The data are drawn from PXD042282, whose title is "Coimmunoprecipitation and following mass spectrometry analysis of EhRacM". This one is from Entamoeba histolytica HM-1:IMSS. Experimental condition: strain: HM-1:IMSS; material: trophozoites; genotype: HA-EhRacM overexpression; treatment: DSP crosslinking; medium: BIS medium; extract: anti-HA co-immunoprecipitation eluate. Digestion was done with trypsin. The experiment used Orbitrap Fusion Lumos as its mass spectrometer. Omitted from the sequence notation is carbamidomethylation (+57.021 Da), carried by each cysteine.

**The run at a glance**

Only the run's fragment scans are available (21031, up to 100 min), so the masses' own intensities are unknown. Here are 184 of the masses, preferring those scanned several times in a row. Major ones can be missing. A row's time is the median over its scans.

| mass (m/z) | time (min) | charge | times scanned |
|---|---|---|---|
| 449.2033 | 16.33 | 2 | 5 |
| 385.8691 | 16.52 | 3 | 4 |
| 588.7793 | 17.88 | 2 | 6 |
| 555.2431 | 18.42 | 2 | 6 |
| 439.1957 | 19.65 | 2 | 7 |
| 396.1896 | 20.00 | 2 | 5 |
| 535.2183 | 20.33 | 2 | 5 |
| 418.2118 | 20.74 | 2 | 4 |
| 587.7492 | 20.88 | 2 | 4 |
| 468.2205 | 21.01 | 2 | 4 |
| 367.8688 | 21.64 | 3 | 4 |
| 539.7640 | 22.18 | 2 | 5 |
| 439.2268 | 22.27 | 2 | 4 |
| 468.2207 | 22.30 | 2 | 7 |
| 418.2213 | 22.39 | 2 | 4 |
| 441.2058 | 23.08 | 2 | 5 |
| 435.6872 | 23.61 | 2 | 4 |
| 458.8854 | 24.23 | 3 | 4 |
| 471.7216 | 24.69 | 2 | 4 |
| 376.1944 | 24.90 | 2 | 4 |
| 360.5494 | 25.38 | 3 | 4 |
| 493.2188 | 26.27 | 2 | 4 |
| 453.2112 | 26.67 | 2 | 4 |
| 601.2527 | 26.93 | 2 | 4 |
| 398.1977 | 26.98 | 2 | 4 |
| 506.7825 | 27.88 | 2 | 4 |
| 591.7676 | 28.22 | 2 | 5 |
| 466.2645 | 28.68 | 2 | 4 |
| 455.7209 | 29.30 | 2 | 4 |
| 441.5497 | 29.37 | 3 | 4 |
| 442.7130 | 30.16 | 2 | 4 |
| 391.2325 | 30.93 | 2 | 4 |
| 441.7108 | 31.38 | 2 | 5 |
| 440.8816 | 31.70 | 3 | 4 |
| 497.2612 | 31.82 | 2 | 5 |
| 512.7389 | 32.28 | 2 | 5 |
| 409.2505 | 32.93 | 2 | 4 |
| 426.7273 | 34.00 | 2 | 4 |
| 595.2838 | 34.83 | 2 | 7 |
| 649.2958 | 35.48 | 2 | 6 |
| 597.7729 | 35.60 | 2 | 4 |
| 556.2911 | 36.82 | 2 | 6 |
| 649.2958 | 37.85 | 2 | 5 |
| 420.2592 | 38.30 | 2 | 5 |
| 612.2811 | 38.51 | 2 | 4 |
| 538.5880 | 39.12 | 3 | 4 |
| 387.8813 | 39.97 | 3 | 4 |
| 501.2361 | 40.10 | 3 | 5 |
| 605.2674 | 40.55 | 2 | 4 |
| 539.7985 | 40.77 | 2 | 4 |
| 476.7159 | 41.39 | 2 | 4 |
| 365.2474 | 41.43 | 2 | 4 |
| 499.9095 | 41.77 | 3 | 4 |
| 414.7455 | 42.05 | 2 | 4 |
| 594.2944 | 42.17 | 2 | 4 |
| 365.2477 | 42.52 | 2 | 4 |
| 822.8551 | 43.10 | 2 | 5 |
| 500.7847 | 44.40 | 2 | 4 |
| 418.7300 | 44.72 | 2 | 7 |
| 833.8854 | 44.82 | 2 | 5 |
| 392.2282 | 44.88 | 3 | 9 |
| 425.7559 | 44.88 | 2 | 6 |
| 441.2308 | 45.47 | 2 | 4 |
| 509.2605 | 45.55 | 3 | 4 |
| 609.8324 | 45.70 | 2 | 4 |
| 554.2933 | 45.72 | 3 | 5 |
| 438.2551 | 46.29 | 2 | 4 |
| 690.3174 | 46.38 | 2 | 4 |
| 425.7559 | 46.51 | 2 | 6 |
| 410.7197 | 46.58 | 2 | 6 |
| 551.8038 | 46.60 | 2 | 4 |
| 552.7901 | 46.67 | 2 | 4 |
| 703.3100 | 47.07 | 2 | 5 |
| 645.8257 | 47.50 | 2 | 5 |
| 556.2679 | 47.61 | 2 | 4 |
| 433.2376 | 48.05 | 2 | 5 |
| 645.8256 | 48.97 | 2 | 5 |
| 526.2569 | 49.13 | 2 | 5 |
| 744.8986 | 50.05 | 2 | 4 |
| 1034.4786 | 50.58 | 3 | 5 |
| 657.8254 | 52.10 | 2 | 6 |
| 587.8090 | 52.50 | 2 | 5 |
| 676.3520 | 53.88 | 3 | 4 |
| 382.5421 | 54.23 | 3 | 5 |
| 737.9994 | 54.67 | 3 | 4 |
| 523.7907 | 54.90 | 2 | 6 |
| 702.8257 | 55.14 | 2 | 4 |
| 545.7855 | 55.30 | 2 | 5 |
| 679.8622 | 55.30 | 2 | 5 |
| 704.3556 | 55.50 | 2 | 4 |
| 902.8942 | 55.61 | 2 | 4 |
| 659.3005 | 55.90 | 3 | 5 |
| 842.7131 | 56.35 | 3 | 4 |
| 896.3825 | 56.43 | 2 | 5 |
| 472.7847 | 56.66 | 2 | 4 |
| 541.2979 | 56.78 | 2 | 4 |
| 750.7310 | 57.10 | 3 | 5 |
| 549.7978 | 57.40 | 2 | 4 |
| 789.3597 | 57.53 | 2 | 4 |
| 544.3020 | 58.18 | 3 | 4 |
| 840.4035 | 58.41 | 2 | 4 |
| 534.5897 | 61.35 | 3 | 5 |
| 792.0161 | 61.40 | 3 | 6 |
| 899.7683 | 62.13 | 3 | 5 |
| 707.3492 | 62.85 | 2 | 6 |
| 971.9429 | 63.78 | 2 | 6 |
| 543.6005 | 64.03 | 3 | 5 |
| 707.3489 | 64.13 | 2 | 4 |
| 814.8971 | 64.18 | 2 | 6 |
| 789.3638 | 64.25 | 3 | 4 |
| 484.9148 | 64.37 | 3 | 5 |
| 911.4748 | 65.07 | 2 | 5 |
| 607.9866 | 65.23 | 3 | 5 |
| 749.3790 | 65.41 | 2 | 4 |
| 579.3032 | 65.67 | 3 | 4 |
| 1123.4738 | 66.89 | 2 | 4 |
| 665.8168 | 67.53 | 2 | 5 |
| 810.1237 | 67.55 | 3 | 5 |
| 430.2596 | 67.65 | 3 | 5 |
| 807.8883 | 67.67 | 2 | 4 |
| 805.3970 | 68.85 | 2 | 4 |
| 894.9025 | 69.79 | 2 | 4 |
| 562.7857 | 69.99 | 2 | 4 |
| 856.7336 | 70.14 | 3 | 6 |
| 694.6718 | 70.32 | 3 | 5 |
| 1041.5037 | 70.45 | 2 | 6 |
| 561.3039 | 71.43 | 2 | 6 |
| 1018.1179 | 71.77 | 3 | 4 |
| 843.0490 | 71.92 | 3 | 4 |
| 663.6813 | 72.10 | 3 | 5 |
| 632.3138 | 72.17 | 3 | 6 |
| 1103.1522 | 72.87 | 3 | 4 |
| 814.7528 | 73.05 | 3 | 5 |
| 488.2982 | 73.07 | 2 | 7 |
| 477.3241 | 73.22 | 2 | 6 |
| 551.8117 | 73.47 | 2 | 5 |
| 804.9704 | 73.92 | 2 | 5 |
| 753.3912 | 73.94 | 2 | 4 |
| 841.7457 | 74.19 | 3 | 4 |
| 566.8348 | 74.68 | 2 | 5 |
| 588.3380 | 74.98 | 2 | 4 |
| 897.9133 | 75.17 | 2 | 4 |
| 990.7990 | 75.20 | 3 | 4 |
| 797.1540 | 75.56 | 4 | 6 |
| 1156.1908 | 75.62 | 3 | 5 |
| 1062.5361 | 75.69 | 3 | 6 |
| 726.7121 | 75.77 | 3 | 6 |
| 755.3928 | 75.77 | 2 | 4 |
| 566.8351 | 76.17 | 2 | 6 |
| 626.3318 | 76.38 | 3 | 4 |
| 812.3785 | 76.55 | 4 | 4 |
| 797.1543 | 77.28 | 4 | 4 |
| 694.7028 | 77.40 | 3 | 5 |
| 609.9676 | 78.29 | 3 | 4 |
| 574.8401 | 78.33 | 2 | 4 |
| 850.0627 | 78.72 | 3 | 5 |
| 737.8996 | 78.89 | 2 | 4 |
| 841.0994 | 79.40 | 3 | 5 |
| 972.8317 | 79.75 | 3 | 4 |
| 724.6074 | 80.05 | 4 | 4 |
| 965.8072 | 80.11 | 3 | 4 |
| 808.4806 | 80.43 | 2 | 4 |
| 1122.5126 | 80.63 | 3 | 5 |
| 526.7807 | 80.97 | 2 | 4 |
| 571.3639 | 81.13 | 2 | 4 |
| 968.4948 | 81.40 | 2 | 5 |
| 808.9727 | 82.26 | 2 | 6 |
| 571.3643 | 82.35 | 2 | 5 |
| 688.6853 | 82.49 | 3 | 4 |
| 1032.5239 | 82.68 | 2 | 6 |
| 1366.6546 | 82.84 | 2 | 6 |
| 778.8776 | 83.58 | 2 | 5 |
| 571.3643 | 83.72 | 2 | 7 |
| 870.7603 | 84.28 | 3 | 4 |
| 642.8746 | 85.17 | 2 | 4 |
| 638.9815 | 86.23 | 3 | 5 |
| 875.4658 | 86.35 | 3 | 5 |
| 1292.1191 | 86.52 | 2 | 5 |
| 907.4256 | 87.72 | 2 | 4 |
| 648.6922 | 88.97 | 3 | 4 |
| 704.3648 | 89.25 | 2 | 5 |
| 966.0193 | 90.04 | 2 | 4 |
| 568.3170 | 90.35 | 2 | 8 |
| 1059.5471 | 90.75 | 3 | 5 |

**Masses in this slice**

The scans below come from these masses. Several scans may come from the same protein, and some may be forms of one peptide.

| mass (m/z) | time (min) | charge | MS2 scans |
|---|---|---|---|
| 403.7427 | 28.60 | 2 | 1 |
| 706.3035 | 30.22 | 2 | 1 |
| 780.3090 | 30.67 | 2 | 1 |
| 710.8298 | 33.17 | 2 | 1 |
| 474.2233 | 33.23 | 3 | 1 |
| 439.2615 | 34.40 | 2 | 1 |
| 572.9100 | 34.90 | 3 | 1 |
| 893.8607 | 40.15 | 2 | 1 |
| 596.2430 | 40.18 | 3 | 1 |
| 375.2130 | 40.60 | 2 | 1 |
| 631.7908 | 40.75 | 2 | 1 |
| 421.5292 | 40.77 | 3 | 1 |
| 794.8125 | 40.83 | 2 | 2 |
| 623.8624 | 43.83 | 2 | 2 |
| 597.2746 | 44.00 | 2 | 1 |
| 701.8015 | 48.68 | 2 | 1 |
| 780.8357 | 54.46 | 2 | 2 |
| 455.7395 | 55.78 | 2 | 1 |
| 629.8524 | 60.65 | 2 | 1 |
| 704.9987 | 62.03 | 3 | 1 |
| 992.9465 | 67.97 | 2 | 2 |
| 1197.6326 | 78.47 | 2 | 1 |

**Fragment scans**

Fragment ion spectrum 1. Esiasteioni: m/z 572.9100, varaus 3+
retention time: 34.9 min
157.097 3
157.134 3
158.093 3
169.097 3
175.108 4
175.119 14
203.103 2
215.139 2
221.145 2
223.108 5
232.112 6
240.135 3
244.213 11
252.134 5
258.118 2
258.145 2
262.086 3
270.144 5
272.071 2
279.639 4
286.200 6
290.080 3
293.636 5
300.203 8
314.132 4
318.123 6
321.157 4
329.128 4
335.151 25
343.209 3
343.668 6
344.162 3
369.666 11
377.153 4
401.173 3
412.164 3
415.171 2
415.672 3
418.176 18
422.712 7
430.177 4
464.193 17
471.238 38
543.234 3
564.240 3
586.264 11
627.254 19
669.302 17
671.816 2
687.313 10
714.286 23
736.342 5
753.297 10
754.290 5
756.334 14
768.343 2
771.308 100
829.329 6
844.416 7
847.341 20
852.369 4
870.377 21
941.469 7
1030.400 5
Explained peaks: y6 771.308, y2 335.151, y5 714.286, y7 870.377, b7 847.341, y4 627.254, b3 418.176, b6-H2O 669.302, y3 464.193, y1 175.119, b5 586.264, y6-H2O 753.297, b6 687.313, y2-NH3 318.123, b7-H2O 829.329, y6-NH3 754.290, b5^2 293.636, PAT internal 270.144, PAT-H2O internal 252.134, y8 1030.400, y6-H2O^2 377.153, CPAT internal 430.177, y4^2 314.132, y7-H2O 852.369, CPA internal 329.128, b6^2 344.162, b2-H2O 240.135, TC internal 262.086, VG internal 157.097, EC internal 290.080, PA internal 169.097, y1-NH3 158.093, b4^2 258.118, EC-H2O internal 272.071, b2 258.145, b7-H2O^2 415.171
Peptide matches:
1) KECPATCVGSYECR 99%
From: a variant or close relative of Galactose/N-acetyl-D-galactosamine lectin heavy subunit 1 (hgl1, P32022)

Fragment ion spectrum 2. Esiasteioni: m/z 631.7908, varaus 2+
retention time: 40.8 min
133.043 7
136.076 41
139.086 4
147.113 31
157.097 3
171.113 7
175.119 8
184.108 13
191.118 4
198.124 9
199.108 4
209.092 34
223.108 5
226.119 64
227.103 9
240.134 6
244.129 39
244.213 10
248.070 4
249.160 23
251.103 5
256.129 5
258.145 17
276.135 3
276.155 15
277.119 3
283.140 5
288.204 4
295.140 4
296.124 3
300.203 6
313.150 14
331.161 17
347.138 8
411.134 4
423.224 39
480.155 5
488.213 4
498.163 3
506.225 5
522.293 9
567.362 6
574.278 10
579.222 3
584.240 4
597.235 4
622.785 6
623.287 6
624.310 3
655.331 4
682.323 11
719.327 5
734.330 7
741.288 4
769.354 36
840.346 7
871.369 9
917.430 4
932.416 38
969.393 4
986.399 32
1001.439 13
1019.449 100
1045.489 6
Explained peaks: y8 1019.449, b2-H2O 226.119, imm(Y) 136.076, b2 244.129, y3 423.224, y7 932.416, y6 769.354, y1 147.113, y2-H2O 258.145, b3 331.161, y2 276.155, b3-H2O 313.150, y8-H2O 1001.439, y5 682.323, y9^2 574.278, b2-NH3 227.103, y4 522.293, SCV internal 347.138, imm(C(cam)) 133.043, p-H2O^2 13C 623.287, p-H2O^2 622.785, SY internal 251.103, SY-CO internal 223.108, SC internal 248.070, YSC internal 411.134, b6 741.288, FE internal 277.119, SYSC internal 498.163
Peptide matches:
1) DKSYSCVFEK 99%
From: a variant or close relative of Galactose/N-acetyl-D-galactosamine lectin heavy subunit 1 (hgl1, P32022)

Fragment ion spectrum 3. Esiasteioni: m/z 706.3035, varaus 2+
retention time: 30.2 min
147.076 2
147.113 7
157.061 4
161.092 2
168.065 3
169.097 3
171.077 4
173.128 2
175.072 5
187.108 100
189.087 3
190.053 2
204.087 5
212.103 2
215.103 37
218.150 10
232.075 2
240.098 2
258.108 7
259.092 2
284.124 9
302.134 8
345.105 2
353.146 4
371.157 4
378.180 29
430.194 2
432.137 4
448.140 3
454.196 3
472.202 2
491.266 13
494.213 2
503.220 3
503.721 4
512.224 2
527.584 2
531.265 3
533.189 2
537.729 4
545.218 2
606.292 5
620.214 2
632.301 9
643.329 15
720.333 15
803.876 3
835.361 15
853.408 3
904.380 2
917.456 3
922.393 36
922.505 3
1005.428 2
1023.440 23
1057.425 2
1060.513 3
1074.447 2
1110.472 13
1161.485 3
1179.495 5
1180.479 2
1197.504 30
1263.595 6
Explained peaks: a2 187.108, b2 215.103, y8 922.393, y11 1197.504, y3 378.180, y9 1023.440, y7 835.361, y6 720.333, y10 1110.472, y4 491.266, y2 218.150, b3-H2O 284.124, b3 302.134, y1 147.113, y5 606.292, y11-H2O 1179.495, SS internal 175.072, SS-H2O internal 157.061, SDND internal 432.137, ST-H2O internal 171.077, b4-H2O 371.157, ST internal 189.087, y9-H2O^2 503.220, y9^2 512.224, SS-CO internal 147.076, CA internal 232.075, y8-H2O 904.380, y11-NH3 1180.479, ST-CO internal 161.092, b5-H2O 472.202, DND internal 345.105, y9-H2O 1005.428
Peptide matches:
1) DVSSTSDNDICAK 99%
From: a variant or close relative of Galactose/N-acetyl-D-galactosamine lectin heavy subunit 1 (hgl1, P32022)

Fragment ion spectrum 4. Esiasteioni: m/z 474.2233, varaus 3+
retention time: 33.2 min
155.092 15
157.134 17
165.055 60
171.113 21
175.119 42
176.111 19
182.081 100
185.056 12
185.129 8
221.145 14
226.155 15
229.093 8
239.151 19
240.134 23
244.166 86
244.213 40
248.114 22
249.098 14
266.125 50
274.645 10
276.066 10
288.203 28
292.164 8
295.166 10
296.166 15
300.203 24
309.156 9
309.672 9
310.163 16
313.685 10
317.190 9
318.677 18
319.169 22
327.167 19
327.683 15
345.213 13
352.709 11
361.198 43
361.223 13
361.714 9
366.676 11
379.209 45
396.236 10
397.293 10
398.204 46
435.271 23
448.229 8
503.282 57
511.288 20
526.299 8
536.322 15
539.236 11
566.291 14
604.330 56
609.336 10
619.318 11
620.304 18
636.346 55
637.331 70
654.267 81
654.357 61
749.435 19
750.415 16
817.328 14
Explained peaks: y2 244.166, b5 654.267, y5 503.282, y6 604.330, b2 266.125, b3 379.209, b3-H2O 361.198, b2-H2O 248.114, y2-H2O 226.155, b2-NH3 249.098, b6 817.328, y3 345.213, b4 539.236
Peptide matches:
1) HQICDYTGTTPK 99%
From: a variant or close relative of Galactose/N-acetyl-D-galactosamine lectin heavy subunit 1 (hgl1, P32022)

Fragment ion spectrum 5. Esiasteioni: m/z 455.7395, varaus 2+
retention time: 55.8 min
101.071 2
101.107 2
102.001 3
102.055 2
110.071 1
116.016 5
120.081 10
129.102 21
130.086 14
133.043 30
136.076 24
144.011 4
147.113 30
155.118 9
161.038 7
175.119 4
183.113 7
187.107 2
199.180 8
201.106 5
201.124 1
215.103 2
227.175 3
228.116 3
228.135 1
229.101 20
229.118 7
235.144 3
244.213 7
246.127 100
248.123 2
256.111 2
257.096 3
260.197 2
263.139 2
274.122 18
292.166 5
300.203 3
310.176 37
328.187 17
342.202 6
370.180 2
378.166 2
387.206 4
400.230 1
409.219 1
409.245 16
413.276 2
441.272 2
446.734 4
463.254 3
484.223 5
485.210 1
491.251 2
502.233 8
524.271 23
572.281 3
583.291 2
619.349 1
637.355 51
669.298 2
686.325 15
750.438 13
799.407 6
Explained peaks: a2 246.127, y5 637.355, y2 310.176, a1 133.043, y1 147.113, imm(Y) 136.076, y4 524.271, y1-H2O 129.102, b2 274.122, LDV internal 328.187, y3 409.245, y1-NH3 130.086, y6 750.438, LL-CO internal 199.180, b4 502.233, LD internal 229.118, LLD internal 342.202, y2-H2O 292.166, b4-H2O 484.223, b3 387.206, p-H2O^2 446.734, LL internal 227.175, VY-CO internal 235.144, DV internal 215.103, DV-CO internal 187.107, LLDV internal 441.272, b5-H2O 583.291, b2-H2O 256.111, DVY internal 378.166, VY internal 263.139, imm(K) 101.107, LDVY internal 491.251, y5-H2O 619.349, LD-CO internal 201.124
Peptide matches:
1) CLLDVYK 99%
From: a variant or close relative of Galactose/N-acetyl-D-galactosamine lectin heavy subunit 1 (hgl1, P32022)

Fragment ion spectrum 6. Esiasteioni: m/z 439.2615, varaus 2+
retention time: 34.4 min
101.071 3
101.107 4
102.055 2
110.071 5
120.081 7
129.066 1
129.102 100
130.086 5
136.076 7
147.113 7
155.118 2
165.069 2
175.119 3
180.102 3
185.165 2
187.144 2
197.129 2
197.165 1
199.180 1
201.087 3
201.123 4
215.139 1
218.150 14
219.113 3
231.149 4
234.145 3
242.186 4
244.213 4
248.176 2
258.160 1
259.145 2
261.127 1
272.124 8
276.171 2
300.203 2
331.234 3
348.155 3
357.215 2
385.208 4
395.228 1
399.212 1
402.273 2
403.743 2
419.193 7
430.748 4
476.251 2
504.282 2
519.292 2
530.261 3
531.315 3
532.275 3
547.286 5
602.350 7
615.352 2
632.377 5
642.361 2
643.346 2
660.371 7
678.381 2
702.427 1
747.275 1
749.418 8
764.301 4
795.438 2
Explained peaks: y2 218.150, y7 749.418, AEA internal 272.124, y6 602.350, imm(F) 120.081, FAEA internal 419.193, b6 660.371, a6 632.377, b5 547.286, p-NH3^2 430.748, AEAL internal 385.208, y2-NH3 201.123, a1 101.107, FAE internal 348.155, y3 331.234, b5-NH3 530.261, y5 531.315, b2 276.171, y4 402.273, imm(E) 102.055, b2-NH3 259.145, b6-NH3 643.346, a5 519.292, b6-H2O 642.361, a2 248.176, b4 476.251, b2-H2O 258.160
Peptide matches:
1) KFAEALKA 99%
From: Type A flavoprotein, putative (EHI_096710, B1N2F9)

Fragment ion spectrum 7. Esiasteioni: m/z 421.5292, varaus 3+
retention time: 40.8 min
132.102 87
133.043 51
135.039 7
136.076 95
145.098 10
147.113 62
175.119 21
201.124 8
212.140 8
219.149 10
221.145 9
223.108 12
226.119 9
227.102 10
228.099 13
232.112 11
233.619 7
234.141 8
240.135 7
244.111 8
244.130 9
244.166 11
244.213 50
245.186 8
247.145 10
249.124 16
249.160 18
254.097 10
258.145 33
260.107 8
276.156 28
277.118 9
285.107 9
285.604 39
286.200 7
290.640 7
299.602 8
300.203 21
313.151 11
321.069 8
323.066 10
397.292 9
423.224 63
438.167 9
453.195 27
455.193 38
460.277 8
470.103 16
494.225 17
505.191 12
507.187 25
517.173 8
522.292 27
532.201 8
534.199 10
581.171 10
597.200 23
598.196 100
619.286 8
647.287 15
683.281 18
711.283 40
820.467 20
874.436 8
The same neutral mass as scan 2, in a different charge state and at about the same time. Shared peaks include that scan's b2, y1, y2, y3 and y4.
Explained peaks: imm(Y) 136.076, y3 423.224, y1 147.113, imm(C(cam)) 133.043, y2-H2O 258.145, y2 276.156, y4 522.292, b4 494.225, b3-H2O 313.151, b2-NH3 227.102, b2 244.130, b2-H2O 226.119
Peptide matches:
1) DKSYSCVFEK 99%
From: a variant or close relative of Galactose/N-acetyl-D-galactosamine lectin heavy subunit 1 (hgl1, P32022)

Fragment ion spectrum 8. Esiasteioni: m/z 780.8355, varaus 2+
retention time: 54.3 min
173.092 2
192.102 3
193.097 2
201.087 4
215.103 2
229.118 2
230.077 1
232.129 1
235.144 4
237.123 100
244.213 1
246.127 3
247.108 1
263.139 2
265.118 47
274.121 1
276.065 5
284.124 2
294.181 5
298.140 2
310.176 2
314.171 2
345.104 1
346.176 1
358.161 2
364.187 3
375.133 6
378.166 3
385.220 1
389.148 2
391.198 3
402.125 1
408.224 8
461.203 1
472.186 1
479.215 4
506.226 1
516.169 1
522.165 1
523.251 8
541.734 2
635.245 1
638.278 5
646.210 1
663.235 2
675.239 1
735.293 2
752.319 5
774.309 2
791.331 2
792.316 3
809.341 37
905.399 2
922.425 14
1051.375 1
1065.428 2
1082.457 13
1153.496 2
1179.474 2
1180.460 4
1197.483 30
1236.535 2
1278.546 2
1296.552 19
Explained peaks: a2 237.123, b2 265.118, y10 1197.483, y11 1296.552, y8 922.425, y9 1082.457, y4 523.251, y3 408.224, VDC internal 375.133, y5 638.278, y2 294.181, DC internal 276.065, y10-NH3 1180.460, YV-CO internal 235.144, b4 479.215, b3 364.187, CL-CO internal 246.127, y7-NH3 792.316, YVD internal 378.166, y3-NH3 391.198, VD internal 215.103, y6-NH3 735.293, y9-NH3 1065.428, YV internal 263.139, y11-H2O 1278.546, DCL internal 389.148, y10-H2O 1179.474, y9^2 541.734, b2-H2O 247.108, y4-NH3 506.226, b4-H2O 461.203, CL internal 274.121, b3-H2O 346.176, ND internal 230.077, NDD internal 345.104, GNDD internal 402.125
Peptide matches:
1) TYVDCLGNDDNFK 99%
From: a variant or close relative of Galactose/N-acetyl-D-galactosamine lectin heavy subunit 1 (hgl1, P32022)

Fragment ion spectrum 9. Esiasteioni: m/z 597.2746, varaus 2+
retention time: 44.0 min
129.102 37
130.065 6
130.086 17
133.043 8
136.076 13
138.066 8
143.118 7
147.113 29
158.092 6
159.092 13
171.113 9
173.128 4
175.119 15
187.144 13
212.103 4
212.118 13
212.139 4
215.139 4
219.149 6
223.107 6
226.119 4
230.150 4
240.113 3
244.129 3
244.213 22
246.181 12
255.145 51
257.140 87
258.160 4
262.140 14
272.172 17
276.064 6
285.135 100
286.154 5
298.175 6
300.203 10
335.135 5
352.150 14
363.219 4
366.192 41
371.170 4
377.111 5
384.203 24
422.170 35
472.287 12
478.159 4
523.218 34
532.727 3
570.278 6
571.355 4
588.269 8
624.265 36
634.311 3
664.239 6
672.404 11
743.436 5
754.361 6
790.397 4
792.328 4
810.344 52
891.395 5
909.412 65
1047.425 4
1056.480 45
Explained peaks: b2 285.135, a2 257.140, y7 909.412, y6 810.344, y8 1056.480, b3-H2O 366.192, y1-H2O 129.102, y5 624.265, y3 422.170, y4 523.218, y1 147.113, b3 384.203, y1-NH3 130.086, y2 262.140, imm(W) 159.092, p-H2O^2 588.269, imm(C(cam)) 133.043, CD internal 276.064, b4 570.278, b6-H2O 754.361, y7-H2O 891.395, VW internal 286.154, TCD internal 377.111, y6-H2O 792.328, VW-CO internal 258.160, b8 1047.425, TTCD internal 478.159, y2-H2O 244.129
Peptide matches:
1) HFVWTTCDK 99%
From: a variant or close relative of Galactose/N-acetyl-D-galactosamine lectin heavy subunit 1 (hgl1, P32022)

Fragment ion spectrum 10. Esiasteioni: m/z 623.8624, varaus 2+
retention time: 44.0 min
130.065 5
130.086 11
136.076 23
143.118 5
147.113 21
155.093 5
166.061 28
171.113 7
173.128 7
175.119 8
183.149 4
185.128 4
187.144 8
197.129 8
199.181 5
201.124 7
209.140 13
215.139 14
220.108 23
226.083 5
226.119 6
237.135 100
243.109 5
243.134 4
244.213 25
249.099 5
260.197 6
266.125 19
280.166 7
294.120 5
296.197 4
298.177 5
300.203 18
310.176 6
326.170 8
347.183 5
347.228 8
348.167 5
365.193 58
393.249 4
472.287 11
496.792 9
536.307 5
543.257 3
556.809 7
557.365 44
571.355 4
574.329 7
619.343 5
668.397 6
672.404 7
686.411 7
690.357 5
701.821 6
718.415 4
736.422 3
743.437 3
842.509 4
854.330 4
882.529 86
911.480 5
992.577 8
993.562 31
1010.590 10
Explained peaks: b2 237.135, y8 882.529, b3 365.193, y5 557.365, y9-NH3 993.562, y1 147.113, HQ internal 266.125, a2 209.140, y1-NH3 130.086, y9 1010.590, y9-H2O^2 496.792, PV internal 197.129, y3 347.228, y9-H2O 992.577, PVE internal 326.170, y6 686.411, y10^2 574.329, LS-CO internal 173.128, PLS-H2O internal 280.166, LS internal 201.124, y6-H2O 668.397, y2 260.197, QP internal 226.119, b6 690.357, b3-NH3 348.167, b3-H2O 347.183, PLS internal 298.177, PVEPL internal 536.307
Peptide matches:
1) VHQPVEPLSIK 99%
From: Type A flavoprotein, putative (EHI_096710, B1N2F9)

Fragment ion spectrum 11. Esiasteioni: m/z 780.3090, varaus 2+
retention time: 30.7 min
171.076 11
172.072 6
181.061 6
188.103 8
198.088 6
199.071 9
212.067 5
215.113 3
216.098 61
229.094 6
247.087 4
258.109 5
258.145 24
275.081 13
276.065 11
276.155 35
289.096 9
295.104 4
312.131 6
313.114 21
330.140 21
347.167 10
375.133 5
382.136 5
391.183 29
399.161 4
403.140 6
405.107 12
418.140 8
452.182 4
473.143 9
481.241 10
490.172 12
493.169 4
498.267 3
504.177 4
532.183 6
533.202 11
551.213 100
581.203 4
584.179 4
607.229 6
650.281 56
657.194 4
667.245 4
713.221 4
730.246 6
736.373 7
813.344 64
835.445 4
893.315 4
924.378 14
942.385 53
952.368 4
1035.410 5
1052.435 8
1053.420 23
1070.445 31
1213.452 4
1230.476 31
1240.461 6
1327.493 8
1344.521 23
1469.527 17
Explained peaks: y4 551.213, y6 813.344, b2 216.098, y5 650.281, y7 942.385, y2 276.155, y8 1070.445, y9 1230.476, y3 391.183, y2-H2O 258.145, y8-NH3 1053.420, y10 1344.521, b3-NH3 313.114, b3 330.140, y7-H2O 924.378, NC internal 275.081, b4 490.172, CDE internal 405.107, CD internal 276.065, y4-H2O 533.202, b4-NH3 473.143, CQ internal 289.096, b2-NH3 199.071, y8-H2O 1052.435, CQE internal 418.140, a2 188.103, y10-NH3 1327.493, b3-H2O 312.131, b2-H2O 198.088, NCQE internal 532.183, NCQ internal 403.140, y9-NH3^2 607.229, NN internal 229.094, b6-NH3 730.246, QE internal 258.109, VCD internal 375.133, CQEY internal 581.203, b7-NH3 893.315, VCDE internal 504.177, NC-CO internal 247.087, y9-NH3 1213.452
Peptide matches:
1) TNNCQEYVCDEK 99%
From: a variant or close relative of Galactose/N-acetyl-D-galactosamine lectin heavy subunit 1 (hgl1, P32022)

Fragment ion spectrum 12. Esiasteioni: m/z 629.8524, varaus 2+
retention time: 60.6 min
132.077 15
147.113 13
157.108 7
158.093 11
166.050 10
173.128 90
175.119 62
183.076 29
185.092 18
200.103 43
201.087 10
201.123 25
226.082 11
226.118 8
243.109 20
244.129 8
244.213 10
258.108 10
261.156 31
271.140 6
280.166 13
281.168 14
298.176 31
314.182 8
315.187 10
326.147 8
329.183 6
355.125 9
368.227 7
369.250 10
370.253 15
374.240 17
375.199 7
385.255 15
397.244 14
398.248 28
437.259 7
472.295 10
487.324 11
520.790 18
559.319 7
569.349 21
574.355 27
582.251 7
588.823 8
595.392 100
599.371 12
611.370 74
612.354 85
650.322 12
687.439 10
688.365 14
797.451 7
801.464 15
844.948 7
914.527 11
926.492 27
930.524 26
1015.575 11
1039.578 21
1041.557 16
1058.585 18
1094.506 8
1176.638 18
Explained peaks: a2 173.128, y2 261.156, y5 574.355, y8 930.524, b2 201.123, y9 1058.585, y9-H2O^2 520.790, y3 374.240, y9-NH3 1041.557, y1 147.113, y4 487.324, y6 687.439, y2-NH3 244.129, b3 329.183
Peptide matches:
1) SLQENLSLLNK 99%
From: a variant or close relative of Galactose/N-acetyl-D-galactosamine lectin heavy subunit 1 (hgl1, P32022)
Likely co-fragmented peptide: AQAELAQHIESDPLPLR (3+), giving y1 175.119, b2 200.103, b3 271.140, y3 385.255, y5 595.392, y7 797.451, y8 926.492, y9 1039.578, y10 1176.638

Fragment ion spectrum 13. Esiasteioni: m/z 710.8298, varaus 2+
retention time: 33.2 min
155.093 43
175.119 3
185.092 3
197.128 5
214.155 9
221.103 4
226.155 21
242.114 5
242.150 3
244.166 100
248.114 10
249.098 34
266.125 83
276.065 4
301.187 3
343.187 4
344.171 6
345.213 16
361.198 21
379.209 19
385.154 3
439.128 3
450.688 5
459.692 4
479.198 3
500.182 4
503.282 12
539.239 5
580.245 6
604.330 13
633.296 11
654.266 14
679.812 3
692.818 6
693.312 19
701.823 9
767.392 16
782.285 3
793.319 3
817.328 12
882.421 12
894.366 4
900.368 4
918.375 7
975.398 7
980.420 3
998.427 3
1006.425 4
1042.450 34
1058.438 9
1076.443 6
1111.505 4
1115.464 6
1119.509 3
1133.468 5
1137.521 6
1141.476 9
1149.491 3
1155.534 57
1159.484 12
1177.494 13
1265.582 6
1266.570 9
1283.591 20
Same neutral mass as scan 4, at another charge and at about the same time. The peaks in common include scan 4's b3, b4, b5, b6, y2, y3, y5 and y6.
Explained peaks: y2 244.166, b2 266.125, y10 1155.534, y9 1042.450, b2-NH3 249.098, b3-H2O 361.198, y2-H2O 226.155, y11 1283.591, b3 379.209, y7 767.392, y3 345.213, b5 654.266, b10 1177.494, y6 604.330, y5 503.282, b6 817.328, b10-H2O 1159.484, y8 882.421, y11-H2O^2 633.296, b2-H2O 248.114, y11-NH3 1266.570, b9-H2O 1058.438, QI-CO internal 214.155, p-H2O^2 701.823, b7 918.375, b8 975.398, y11-H2O 1265.582, y10-H2O 1137.521, b9 1076.443, b10-H2O^2 580.245, b4 539.239, b7-H2O^2 450.688, CD internal 276.065, b7-H2O 900.368, b7^2 459.692, b8-H2O^2 479.198, QI internal 242.150, CDY internal 439.128, a10 1149.491
Peptide matches:
1) HQICDYTGTTPK 99%
From: a variant or close relative of Galactose/N-acetyl-D-galactosamine lectin heavy subunit 1 (hgl1, P32022)

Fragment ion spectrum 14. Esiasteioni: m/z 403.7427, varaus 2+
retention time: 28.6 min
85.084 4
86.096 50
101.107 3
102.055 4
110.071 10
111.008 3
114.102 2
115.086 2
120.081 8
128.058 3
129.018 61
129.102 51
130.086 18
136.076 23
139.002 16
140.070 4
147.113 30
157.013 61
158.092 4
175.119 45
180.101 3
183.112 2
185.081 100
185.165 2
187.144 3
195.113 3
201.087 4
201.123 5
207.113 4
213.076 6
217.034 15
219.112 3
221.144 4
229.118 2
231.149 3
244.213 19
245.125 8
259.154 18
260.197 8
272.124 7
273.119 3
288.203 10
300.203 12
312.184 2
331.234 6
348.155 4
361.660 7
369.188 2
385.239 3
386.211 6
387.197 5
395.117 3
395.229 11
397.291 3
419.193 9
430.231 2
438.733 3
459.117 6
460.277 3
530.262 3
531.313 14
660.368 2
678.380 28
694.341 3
Compared with scan 6, this peptide measures about 71.04 Da lighter. Recurring here: that scan's b6. Moved by the same mass: that scan's y2 to 147.113 (y1 here), y3 to 260.197 (y2 here), y4 to 331.234 (y3 here), y5 to 460.277 (y4 here), y6 to 531.313 (y5 here).
Explained peaks: y1-H2O 129.102, imm(L/I) 86.096, y1 147.113, y6 678.380, y1-NH3 130.086, y5 531.313, p-NH3^2 395.229, FAEA internal 419.193, imm(F) 120.081, y2 260.197, AEA internal 272.124, y3 331.234, FAE internal 348.155, imm(E) 102.055, b5-NH3 530.262, a1 101.107, y4 460.277, b6 660.368
Peptide matches:
1) KFAEALK 99%
From: Type A flavoprotein, putative (EHI_096710, B1N2F9)

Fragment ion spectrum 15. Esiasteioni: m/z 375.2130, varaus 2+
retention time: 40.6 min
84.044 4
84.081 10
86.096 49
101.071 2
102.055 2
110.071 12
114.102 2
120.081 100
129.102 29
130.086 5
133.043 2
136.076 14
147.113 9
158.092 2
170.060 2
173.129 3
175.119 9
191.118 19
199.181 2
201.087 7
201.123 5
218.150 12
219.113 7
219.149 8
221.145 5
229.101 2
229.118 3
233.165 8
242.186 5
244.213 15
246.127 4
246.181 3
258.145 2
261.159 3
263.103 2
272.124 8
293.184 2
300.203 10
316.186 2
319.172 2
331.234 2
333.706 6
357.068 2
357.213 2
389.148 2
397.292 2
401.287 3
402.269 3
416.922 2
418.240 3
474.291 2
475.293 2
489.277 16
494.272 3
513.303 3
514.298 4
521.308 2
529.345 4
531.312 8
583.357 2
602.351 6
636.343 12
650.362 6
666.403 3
Compared with scan 6, this peptide measures about 128.10 Da lighter. Recurring here: that scan's y2, y3, y4, y5 and y6.
Explained peaks: imm(F) 120.081, imm(L/I) 86.096, a2 191.118, y2 218.150, imm(K-NH3) 84.081, y5 531.312, AEA internal 272.124, b2 219.113, AE internal 201.087, y6 602.351, y2-NH3 201.123, LK internal 242.186, imm(E-H2O) 84.044, y4 402.269, y5-H2O 513.303, y3 331.234, imm(E) 102.055
Peptide matches:
1) FAEALKA 99%
From: Type A flavoprotein, putative (EHI_096710, B1N2F9)
Likely co-fragmented peptide: IFAVGSR (2+), giving y1 175.119, b2 261.159, y3 319.172, y4 418.240, y5 489.277, y6 636.343

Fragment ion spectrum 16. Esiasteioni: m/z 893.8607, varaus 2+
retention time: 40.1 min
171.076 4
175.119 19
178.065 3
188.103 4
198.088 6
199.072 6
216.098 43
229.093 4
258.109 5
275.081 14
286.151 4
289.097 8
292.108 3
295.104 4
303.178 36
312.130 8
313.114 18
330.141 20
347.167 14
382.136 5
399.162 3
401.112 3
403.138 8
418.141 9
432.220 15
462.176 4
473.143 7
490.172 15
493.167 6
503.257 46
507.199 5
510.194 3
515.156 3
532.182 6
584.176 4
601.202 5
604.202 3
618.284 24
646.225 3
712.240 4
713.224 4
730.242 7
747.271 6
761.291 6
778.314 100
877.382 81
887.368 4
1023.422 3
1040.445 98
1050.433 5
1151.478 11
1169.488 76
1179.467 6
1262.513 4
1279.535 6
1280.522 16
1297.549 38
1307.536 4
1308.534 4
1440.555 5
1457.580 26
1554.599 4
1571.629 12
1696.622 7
Explained peaks: y6 778.314, y8 1040.445, y7 877.382, y9 1169.488, y4 503.257, b2 216.098, y10 1297.549, y2 303.178, y11 1457.580, y5 618.284, b3 330.141, y1 175.119, b3-NH3 313.114, y10-NH3 1280.522, y3 432.220, b4 490.172, NC internal 275.081, y12 1571.629, y9-H2O 1151.478, CQE internal 418.141, NCQ internal 403.138, b3-H2O 312.130, CQ internal 289.097, b6-NH3 730.242, b4-NH3 473.143, NCQE internal 532.182, b2-H2O 198.088, y10-H2O 1279.535, b2-NH3 199.072, y6-NH3 761.291, b6 747.271, QE internal 258.109, b5-NH3 601.202, y11-NH3 1440.555, a4 462.176, y2-NH3 286.151, a2 188.103, y12-NH3 1554.599, NN internal 229.093, y8-NH3 1023.422
Peptide matches:
1) TNNCQEYVCDAEQR 99%
From: a variant or close relative of Galactose/N-acetyl-D-galactosamine lectin heavy subunit 1 (hgl1, P32022)

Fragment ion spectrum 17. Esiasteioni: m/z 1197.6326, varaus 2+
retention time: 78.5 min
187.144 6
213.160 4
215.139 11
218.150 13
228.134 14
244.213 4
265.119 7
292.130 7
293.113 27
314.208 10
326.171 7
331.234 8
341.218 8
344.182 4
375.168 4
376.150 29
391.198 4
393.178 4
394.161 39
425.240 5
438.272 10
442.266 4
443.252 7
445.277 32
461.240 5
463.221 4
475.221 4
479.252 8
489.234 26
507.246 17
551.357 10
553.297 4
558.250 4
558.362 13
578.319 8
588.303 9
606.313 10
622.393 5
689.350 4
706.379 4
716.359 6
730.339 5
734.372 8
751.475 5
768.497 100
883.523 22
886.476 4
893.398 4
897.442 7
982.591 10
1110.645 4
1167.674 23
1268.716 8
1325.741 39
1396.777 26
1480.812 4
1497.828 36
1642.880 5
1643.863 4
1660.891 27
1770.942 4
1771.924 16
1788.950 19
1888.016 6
Explained peaks: y7 768.497, b3 394.161, y13 1325.741, y15 1497.828, y4 445.277, b3-H2O 376.150, b2 293.113, y16 1660.891, b4-H2O 489.234, y14 1396.777, y11 1167.674, y8 883.523, y17 1788.950, b4 507.246, y17-NH3 1771.924, VQ internal 228.134, y2 218.150, y5 558.362, TL internal 215.139, y9 982.591, PLINI internal 551.357, y3-NH3 314.208, PLIN internal 438.272, b5 606.313, b5-H2O 588.303, b6 734.372, LVQ internal 341.218, y12 1268.716, y3 331.234, a5 578.319, a4 479.252, b7 897.442, QY internal 292.130, ETLV internal 443.252, a2 265.119, DPL internal 326.171, TL-CO internal 187.144, y18 1888.016, b6-H2O 716.359, y7-NH3 751.475, PLINIA internal 622.393, y16-H2O 1642.880, VDPL internal 425.240, QYT-H2O internal 375.168, QYT internal 393.178, TLVQ internal 442.266, ETL internal 344.182, y10 1110.645, VQY internal 391.198, y16-NH3 1643.863, y17-H2O 1770.942, LV internal 213.160, y15-NH3 1480.812, a6 706.379
Peptide matches:
1) YETLVQYTAGTGQVDPLINIAK 99%
From: a variant or close relative of Galactose/N-acetyl-D-galactosamine lectin heavy subunit 1 (hgl1, P32022)

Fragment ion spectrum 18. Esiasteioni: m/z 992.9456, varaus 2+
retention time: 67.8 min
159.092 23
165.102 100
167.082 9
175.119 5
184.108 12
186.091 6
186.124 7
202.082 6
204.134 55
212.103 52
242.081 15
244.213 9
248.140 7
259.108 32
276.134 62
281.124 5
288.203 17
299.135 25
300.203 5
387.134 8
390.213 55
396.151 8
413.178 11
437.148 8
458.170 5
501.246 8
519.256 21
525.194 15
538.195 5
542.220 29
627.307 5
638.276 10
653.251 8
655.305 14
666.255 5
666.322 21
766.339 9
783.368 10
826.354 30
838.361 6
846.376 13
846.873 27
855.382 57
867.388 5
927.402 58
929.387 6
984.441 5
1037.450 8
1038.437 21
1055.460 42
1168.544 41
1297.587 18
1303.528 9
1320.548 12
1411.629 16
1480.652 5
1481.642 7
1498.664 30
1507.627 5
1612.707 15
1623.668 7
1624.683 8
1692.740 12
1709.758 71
Explained peaks: y14 1709.758, b2 276.134, y7 927.402, y14^2 855.382, y2 204.134, y3 390.213, PN internal 212.103, y8 1055.460, y9 1168.544, b2-NH3 259.108, y12 1498.664, y6 826.354, PNSNE internal 542.220, y14-NH3^2 846.873, PNS internal 299.135, imm(W) 159.092, y8-NH3 1038.437, y5 666.322, y4 519.256, y10 1297.587, y11 1411.629, y13 1612.707, PNSNEL internal 655.305, y14-H2O^2 846.376, PN-CO internal 184.108, y14-NH3 1692.740, PNSN internal 413.178, CFE internal 437.148, y4-H2O 501.246, y8-H2O 1037.450, y12-NH3 1481.642, a2 248.140, y2-H2O 186.124, NS internal 202.082, p-NH3^2 984.441, y12-H2O 1480.652, PNS-H2O internal 281.124, TCFE internal 538.195
Peptide matches:
1) FQPNSNELQTCFEWGK 99%
From: Type A flavoprotein, putative (EHI_096710, B1N2F9)

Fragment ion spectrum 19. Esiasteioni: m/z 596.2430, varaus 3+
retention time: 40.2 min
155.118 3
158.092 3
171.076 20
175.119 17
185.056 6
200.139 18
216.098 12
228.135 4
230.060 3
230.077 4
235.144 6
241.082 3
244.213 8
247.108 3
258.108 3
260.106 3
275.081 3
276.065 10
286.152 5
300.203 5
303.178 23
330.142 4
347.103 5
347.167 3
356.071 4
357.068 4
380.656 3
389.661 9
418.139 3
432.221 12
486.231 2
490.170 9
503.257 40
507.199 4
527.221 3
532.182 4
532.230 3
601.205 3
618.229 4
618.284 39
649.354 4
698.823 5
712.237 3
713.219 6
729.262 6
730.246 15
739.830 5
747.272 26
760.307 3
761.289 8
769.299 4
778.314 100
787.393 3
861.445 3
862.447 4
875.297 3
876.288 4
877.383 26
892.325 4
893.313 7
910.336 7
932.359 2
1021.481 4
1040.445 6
The same neutral mass as scan 16, in a different charge state and at about the same time. Recurring here: scan 16's y1, y2, y3, y4, y5, y6, y7 and y8.
Explained peaks: y6 778.314, y4 503.257, y5 618.284, y7 877.383, b6 747.272, y2 303.178, y1 175.119, b6-NH3 730.246, y3 432.221, b2 216.098, CD internal 276.065, y6^2 389.661, b4 490.170, y6-NH3 761.289, b7 910.336, b7-NH3 893.313, b6-H2O 729.262, y8 1040.445, y2-NH3 286.152, CDA internal 347.103, b5 618.229, NCQE internal 532.182, b3 330.142, b7-H2O 892.325, y1-NH3 158.092, NC internal 275.081, CQE internal 418.139, y6-H2O 760.307, QE internal 258.108, b5-NH3 601.205, y6-H2O^2 380.656, VC internal 260.106, y4-NH3 486.231
Peptide matches:
1) TNNCQEYVCDAEQR 99%
From: a variant or close relative of Galactose/N-acetyl-D-galactosamine lectin heavy subunit 1 (hgl1, P32022)

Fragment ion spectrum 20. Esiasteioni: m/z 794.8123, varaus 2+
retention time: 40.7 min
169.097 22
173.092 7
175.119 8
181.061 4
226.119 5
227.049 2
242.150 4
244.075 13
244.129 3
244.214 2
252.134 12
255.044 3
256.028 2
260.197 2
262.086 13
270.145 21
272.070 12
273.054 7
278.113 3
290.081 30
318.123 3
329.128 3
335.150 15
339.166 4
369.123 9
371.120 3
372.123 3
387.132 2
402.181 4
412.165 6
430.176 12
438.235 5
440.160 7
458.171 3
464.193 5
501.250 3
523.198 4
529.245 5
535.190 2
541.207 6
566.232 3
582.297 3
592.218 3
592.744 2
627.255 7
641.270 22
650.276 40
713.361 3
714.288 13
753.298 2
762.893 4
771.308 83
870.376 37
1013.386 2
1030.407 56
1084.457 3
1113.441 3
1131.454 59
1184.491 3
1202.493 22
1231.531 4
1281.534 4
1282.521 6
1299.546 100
Against scan 1, this peptide measures about 128.10 Da lighter. Shared peaks include scan 1's y1, y2, y3, y4, y5, y6, y7 and y8. Shifted by that mass: that scan's b3 to 290.081 (b2 here), b5 to 458.171 (b4 here).
Explained peaks: y11 1299.546, y6 771.308, y9 1131.454, y8 1030.407, y11^2 650.276, y7 870.376, b2 290.081, y10 1202.493, PA internal 169.097, y11-H2O^2 641.270, PAT internal 270.145, y2 335.150, y5 714.288, a2 262.086, b2-H2O 272.070, PAT-H2O internal 252.134, a4 430.176, b3-H2O 369.123, y1 175.119, AT internal 173.092, y4 627.255, b4-H2O 440.160, y11-NH3 1282.521, b5-H2O 541.207, y3 464.193, PATCV internal 529.245, VGS-H2O internal 226.119, y11-H2O 1281.534, CPA internal 329.128, b4 458.171, VGS internal 244.129, y9-H2O 1113.441, y2-NH3 318.123, y9^2 566.232, y10-H2O 1184.491, y10-H2O^2 592.744, y8-NH3 1013.386, b3 387.132, y6-H2O 753.298
Peptide matches:
1) ECPATCVGSYECR 99%
From: a variant or close relative of Galactose/N-acetyl-D-galactosamine lectin heavy subunit 1 (hgl1, P32022)

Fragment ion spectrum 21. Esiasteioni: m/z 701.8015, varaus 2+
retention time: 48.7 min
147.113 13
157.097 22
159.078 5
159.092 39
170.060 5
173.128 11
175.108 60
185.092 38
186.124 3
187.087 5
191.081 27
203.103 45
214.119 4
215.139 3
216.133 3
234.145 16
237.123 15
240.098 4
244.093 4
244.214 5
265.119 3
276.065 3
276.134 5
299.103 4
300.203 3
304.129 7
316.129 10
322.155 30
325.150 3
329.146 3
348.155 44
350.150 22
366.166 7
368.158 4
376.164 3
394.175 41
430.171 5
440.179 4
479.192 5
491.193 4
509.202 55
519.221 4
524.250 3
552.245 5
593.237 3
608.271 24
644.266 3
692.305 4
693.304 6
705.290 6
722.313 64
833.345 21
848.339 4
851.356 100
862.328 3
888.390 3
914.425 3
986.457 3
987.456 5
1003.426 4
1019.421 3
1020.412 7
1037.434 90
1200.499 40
Explained peaks: y7 851.356, y8 1037.434, y6 722.313, a2 175.108, y4 509.202, b2 203.103, b3-H2O 348.155, y3 394.175, y9 1200.499, imm(W) 159.092, b2-H2O 185.092, YW-CO internal 322.155, y5 608.271, YW internal 350.150, y7-H2O 833.345, y2 234.145, TY-CO internal 237.123, y1 147.113, WE internal 316.129, b3 366.166, y8-NH3 1020.412, y6-NH3 705.290, WEN internal 430.171, YWE internal 479.192, b4 552.245, NV internal 214.119, EN internal 244.093, y8^2 519.221, y4-H2O 491.193, y2-H2O 216.133, NVD internal 329.146, DC internal 276.065, NV-CO internal 186.124, TY internal 265.119, y8-H2O 1019.421, YWEN internal 593.237, y3-H2O 376.164, a4 524.250
Peptide matches:
1) TTYWENVDCSK 99%
From: a variant or close relative of Galactose/N-acetyl-D-galactosamine lectin heavy subunit 1 (hgl1, P32022)

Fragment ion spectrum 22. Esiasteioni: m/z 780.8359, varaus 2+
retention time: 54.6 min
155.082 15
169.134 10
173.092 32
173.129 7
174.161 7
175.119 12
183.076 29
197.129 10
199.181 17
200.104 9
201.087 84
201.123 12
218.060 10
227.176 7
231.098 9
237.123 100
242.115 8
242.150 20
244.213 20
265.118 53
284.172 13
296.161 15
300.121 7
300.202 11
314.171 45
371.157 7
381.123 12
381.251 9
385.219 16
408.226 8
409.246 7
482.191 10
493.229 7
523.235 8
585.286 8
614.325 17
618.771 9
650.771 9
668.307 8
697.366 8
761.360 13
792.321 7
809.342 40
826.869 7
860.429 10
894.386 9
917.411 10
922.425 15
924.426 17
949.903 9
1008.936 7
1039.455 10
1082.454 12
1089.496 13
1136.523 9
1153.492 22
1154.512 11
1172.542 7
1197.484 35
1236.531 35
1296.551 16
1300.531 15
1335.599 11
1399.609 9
Same precursor as scan 8 and at about the same time. The peaks in common include scan 8's b2, y3, y8, y9, y10 and y11.
Explained peaks: a2 237.123, b2 265.118, b7 809.342, y10 1197.484, y11 1296.551, y8 922.425, y9 1082.454, y3 408.226, y7-NH3 792.321
Peptide matches:
1) TYVDCLGNDDNFK 99%
From: a variant or close relative of Galactose/N-acetyl-D-galactosamine lectin heavy subunit 1 (hgl1, P32022)
Likely co-fragmented peptide: EALIQASTEVM[Oxidation]NDYM[Oxidation]TQTHK (3+), giving b2 201.087, y2 284.172, b3 314.171, y3 385.219, y5 614.325, y6 761.360, y7 924.426, y8 1039.455, y9 1153.492, y10 1300.531

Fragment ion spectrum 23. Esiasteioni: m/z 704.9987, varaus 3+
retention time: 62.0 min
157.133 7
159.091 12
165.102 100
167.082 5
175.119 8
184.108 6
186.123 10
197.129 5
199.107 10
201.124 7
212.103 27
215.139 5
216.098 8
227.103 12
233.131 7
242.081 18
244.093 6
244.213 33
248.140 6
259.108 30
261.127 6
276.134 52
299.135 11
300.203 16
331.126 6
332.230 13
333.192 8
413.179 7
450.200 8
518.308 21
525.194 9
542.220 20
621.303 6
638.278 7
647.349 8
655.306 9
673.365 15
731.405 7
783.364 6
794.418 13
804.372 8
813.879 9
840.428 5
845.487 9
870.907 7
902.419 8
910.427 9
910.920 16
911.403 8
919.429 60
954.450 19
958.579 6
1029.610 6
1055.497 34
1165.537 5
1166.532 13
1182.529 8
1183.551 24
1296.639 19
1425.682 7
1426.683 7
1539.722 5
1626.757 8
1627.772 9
Relative to scan 18, this peptide measures about 128.10 Da heavier. Recurring here: scan 18's b2. Shifted by that mass: that scan's y2 to 332.230 (y3 here), y3 to 518.308 (y4 here), y4 to 647.349 (y5 here), y5 to 794.418 (y6 here), y6 to 954.450 (y7 here).
Explained peaks: y15^2 919.429, b2 276.134, y8 1055.497, b2-NH3 259.108, PN internal 212.103, y9 1183.551, y4 518.308, PNSNE internal 542.220, y10 1296.639, y7 954.450, y15-NH3^2 910.920, y6 794.418, y9-NH3 1166.532, y3 332.230, imm(W) 159.091, PNS internal 299.135, GK internal 186.123, y13 13C 1627.772, y13^2 813.879, PNSNEL internal 655.306, y15-H2O^2 910.427, y13 1626.757, y5 647.349, NE-CO internal 216.098, y14^2 870.907, PNSN internal 413.179, y11 13C 1426.683, y11 1425.682, a2 248.140, NE internal 244.093, SNE internal 331.126, PN-CO internal 184.108, y9-H2O 1165.537, y12 1539.722
Peptide matches:
1) FQPNSNELQTCFEWGKK 99%
From: Type A flavoprotein, putative (EHI_096710, B1N2F9)

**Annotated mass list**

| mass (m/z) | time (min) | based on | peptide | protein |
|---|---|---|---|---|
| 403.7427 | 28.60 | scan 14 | KFAEALK | Type A flavoprotein, putative (B1N2F9) |
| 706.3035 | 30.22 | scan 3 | DVSSTSDNDICAK | a variant or close relative of hgl1 |
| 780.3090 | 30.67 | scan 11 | TNNCQEYVCDEK | a variant or close relative of hgl1 |
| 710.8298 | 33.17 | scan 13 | HQICDYTGTTPK | a variant or close relative of hgl1 |
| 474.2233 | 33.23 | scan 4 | HQICDYTGTTPK | a variant or close relative of hgl1 |
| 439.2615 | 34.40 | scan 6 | KFAEALKA | Type A flavoprotein, putative (B1N2F9) |
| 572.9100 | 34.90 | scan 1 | KECPATCVGSYECR | a variant or close relative of hgl1 |
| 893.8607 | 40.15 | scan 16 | TNNCQEYVCDAEQR | a variant or close relative of hgl1 |
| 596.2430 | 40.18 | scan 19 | TNNCQEYVCDAEQR | a variant or close relative of hgl1 |
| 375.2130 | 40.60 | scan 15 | FAEALKA | Type A flavoprotein, putative (B1N2F9) |
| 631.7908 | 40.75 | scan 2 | DKSYSCVFEK | a variant or close relative of hgl1 |
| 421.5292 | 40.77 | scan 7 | DKSYSCVFEK | a variant or close relative of hgl1 |
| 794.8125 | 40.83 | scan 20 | ECPATCVGSYECR | a variant or close relative of hgl1 |
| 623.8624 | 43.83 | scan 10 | VHQPVEPLSIK | Type A flavoprotein, putative (B1N2F9) |
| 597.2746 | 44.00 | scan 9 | HFVWTTCDK | a variant or close relative of hgl1 |
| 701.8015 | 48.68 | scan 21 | TTYWENVDCSK | a variant or close relative of hgl1 |
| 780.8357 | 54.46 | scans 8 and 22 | TYVDCLGNDDNFK | a variant or close relative of hgl1 |
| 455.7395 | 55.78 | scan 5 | CLLDVYK | a variant or close relative of hgl1 |
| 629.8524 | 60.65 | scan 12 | SLQENLSLLNK | a variant or close relative of hgl1 |
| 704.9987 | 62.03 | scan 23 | FQPNSNELQTCFEWGKK | Type A flavoprotein, putative (B1N2F9) |
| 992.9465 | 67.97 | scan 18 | FQPNSNELQTCFEWGK | Type A flavoprotein, putative (B1N2F9) |
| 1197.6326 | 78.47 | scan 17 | YETLVQYTAGTGQVDPLINIAK | a variant or close relative of hgl1 |

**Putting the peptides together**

- Scans 1, 2, 3, 4, 5, 7, 8, 9, 11, 12, 13, 16, 17, 19, 20, 21 and 22: 13 peptides of Galactose/N-acetyl-D-galactosamine lectin heavy subunit 1 (hgl1, P32022) or of its close relatives.
- Scans 6, 10, 14, 15, 18 and 23: 6 peptides of Type A flavoprotein, putative (EHI_096710, B1N2F9). These scans cover residues 372-406 of its 406 residues.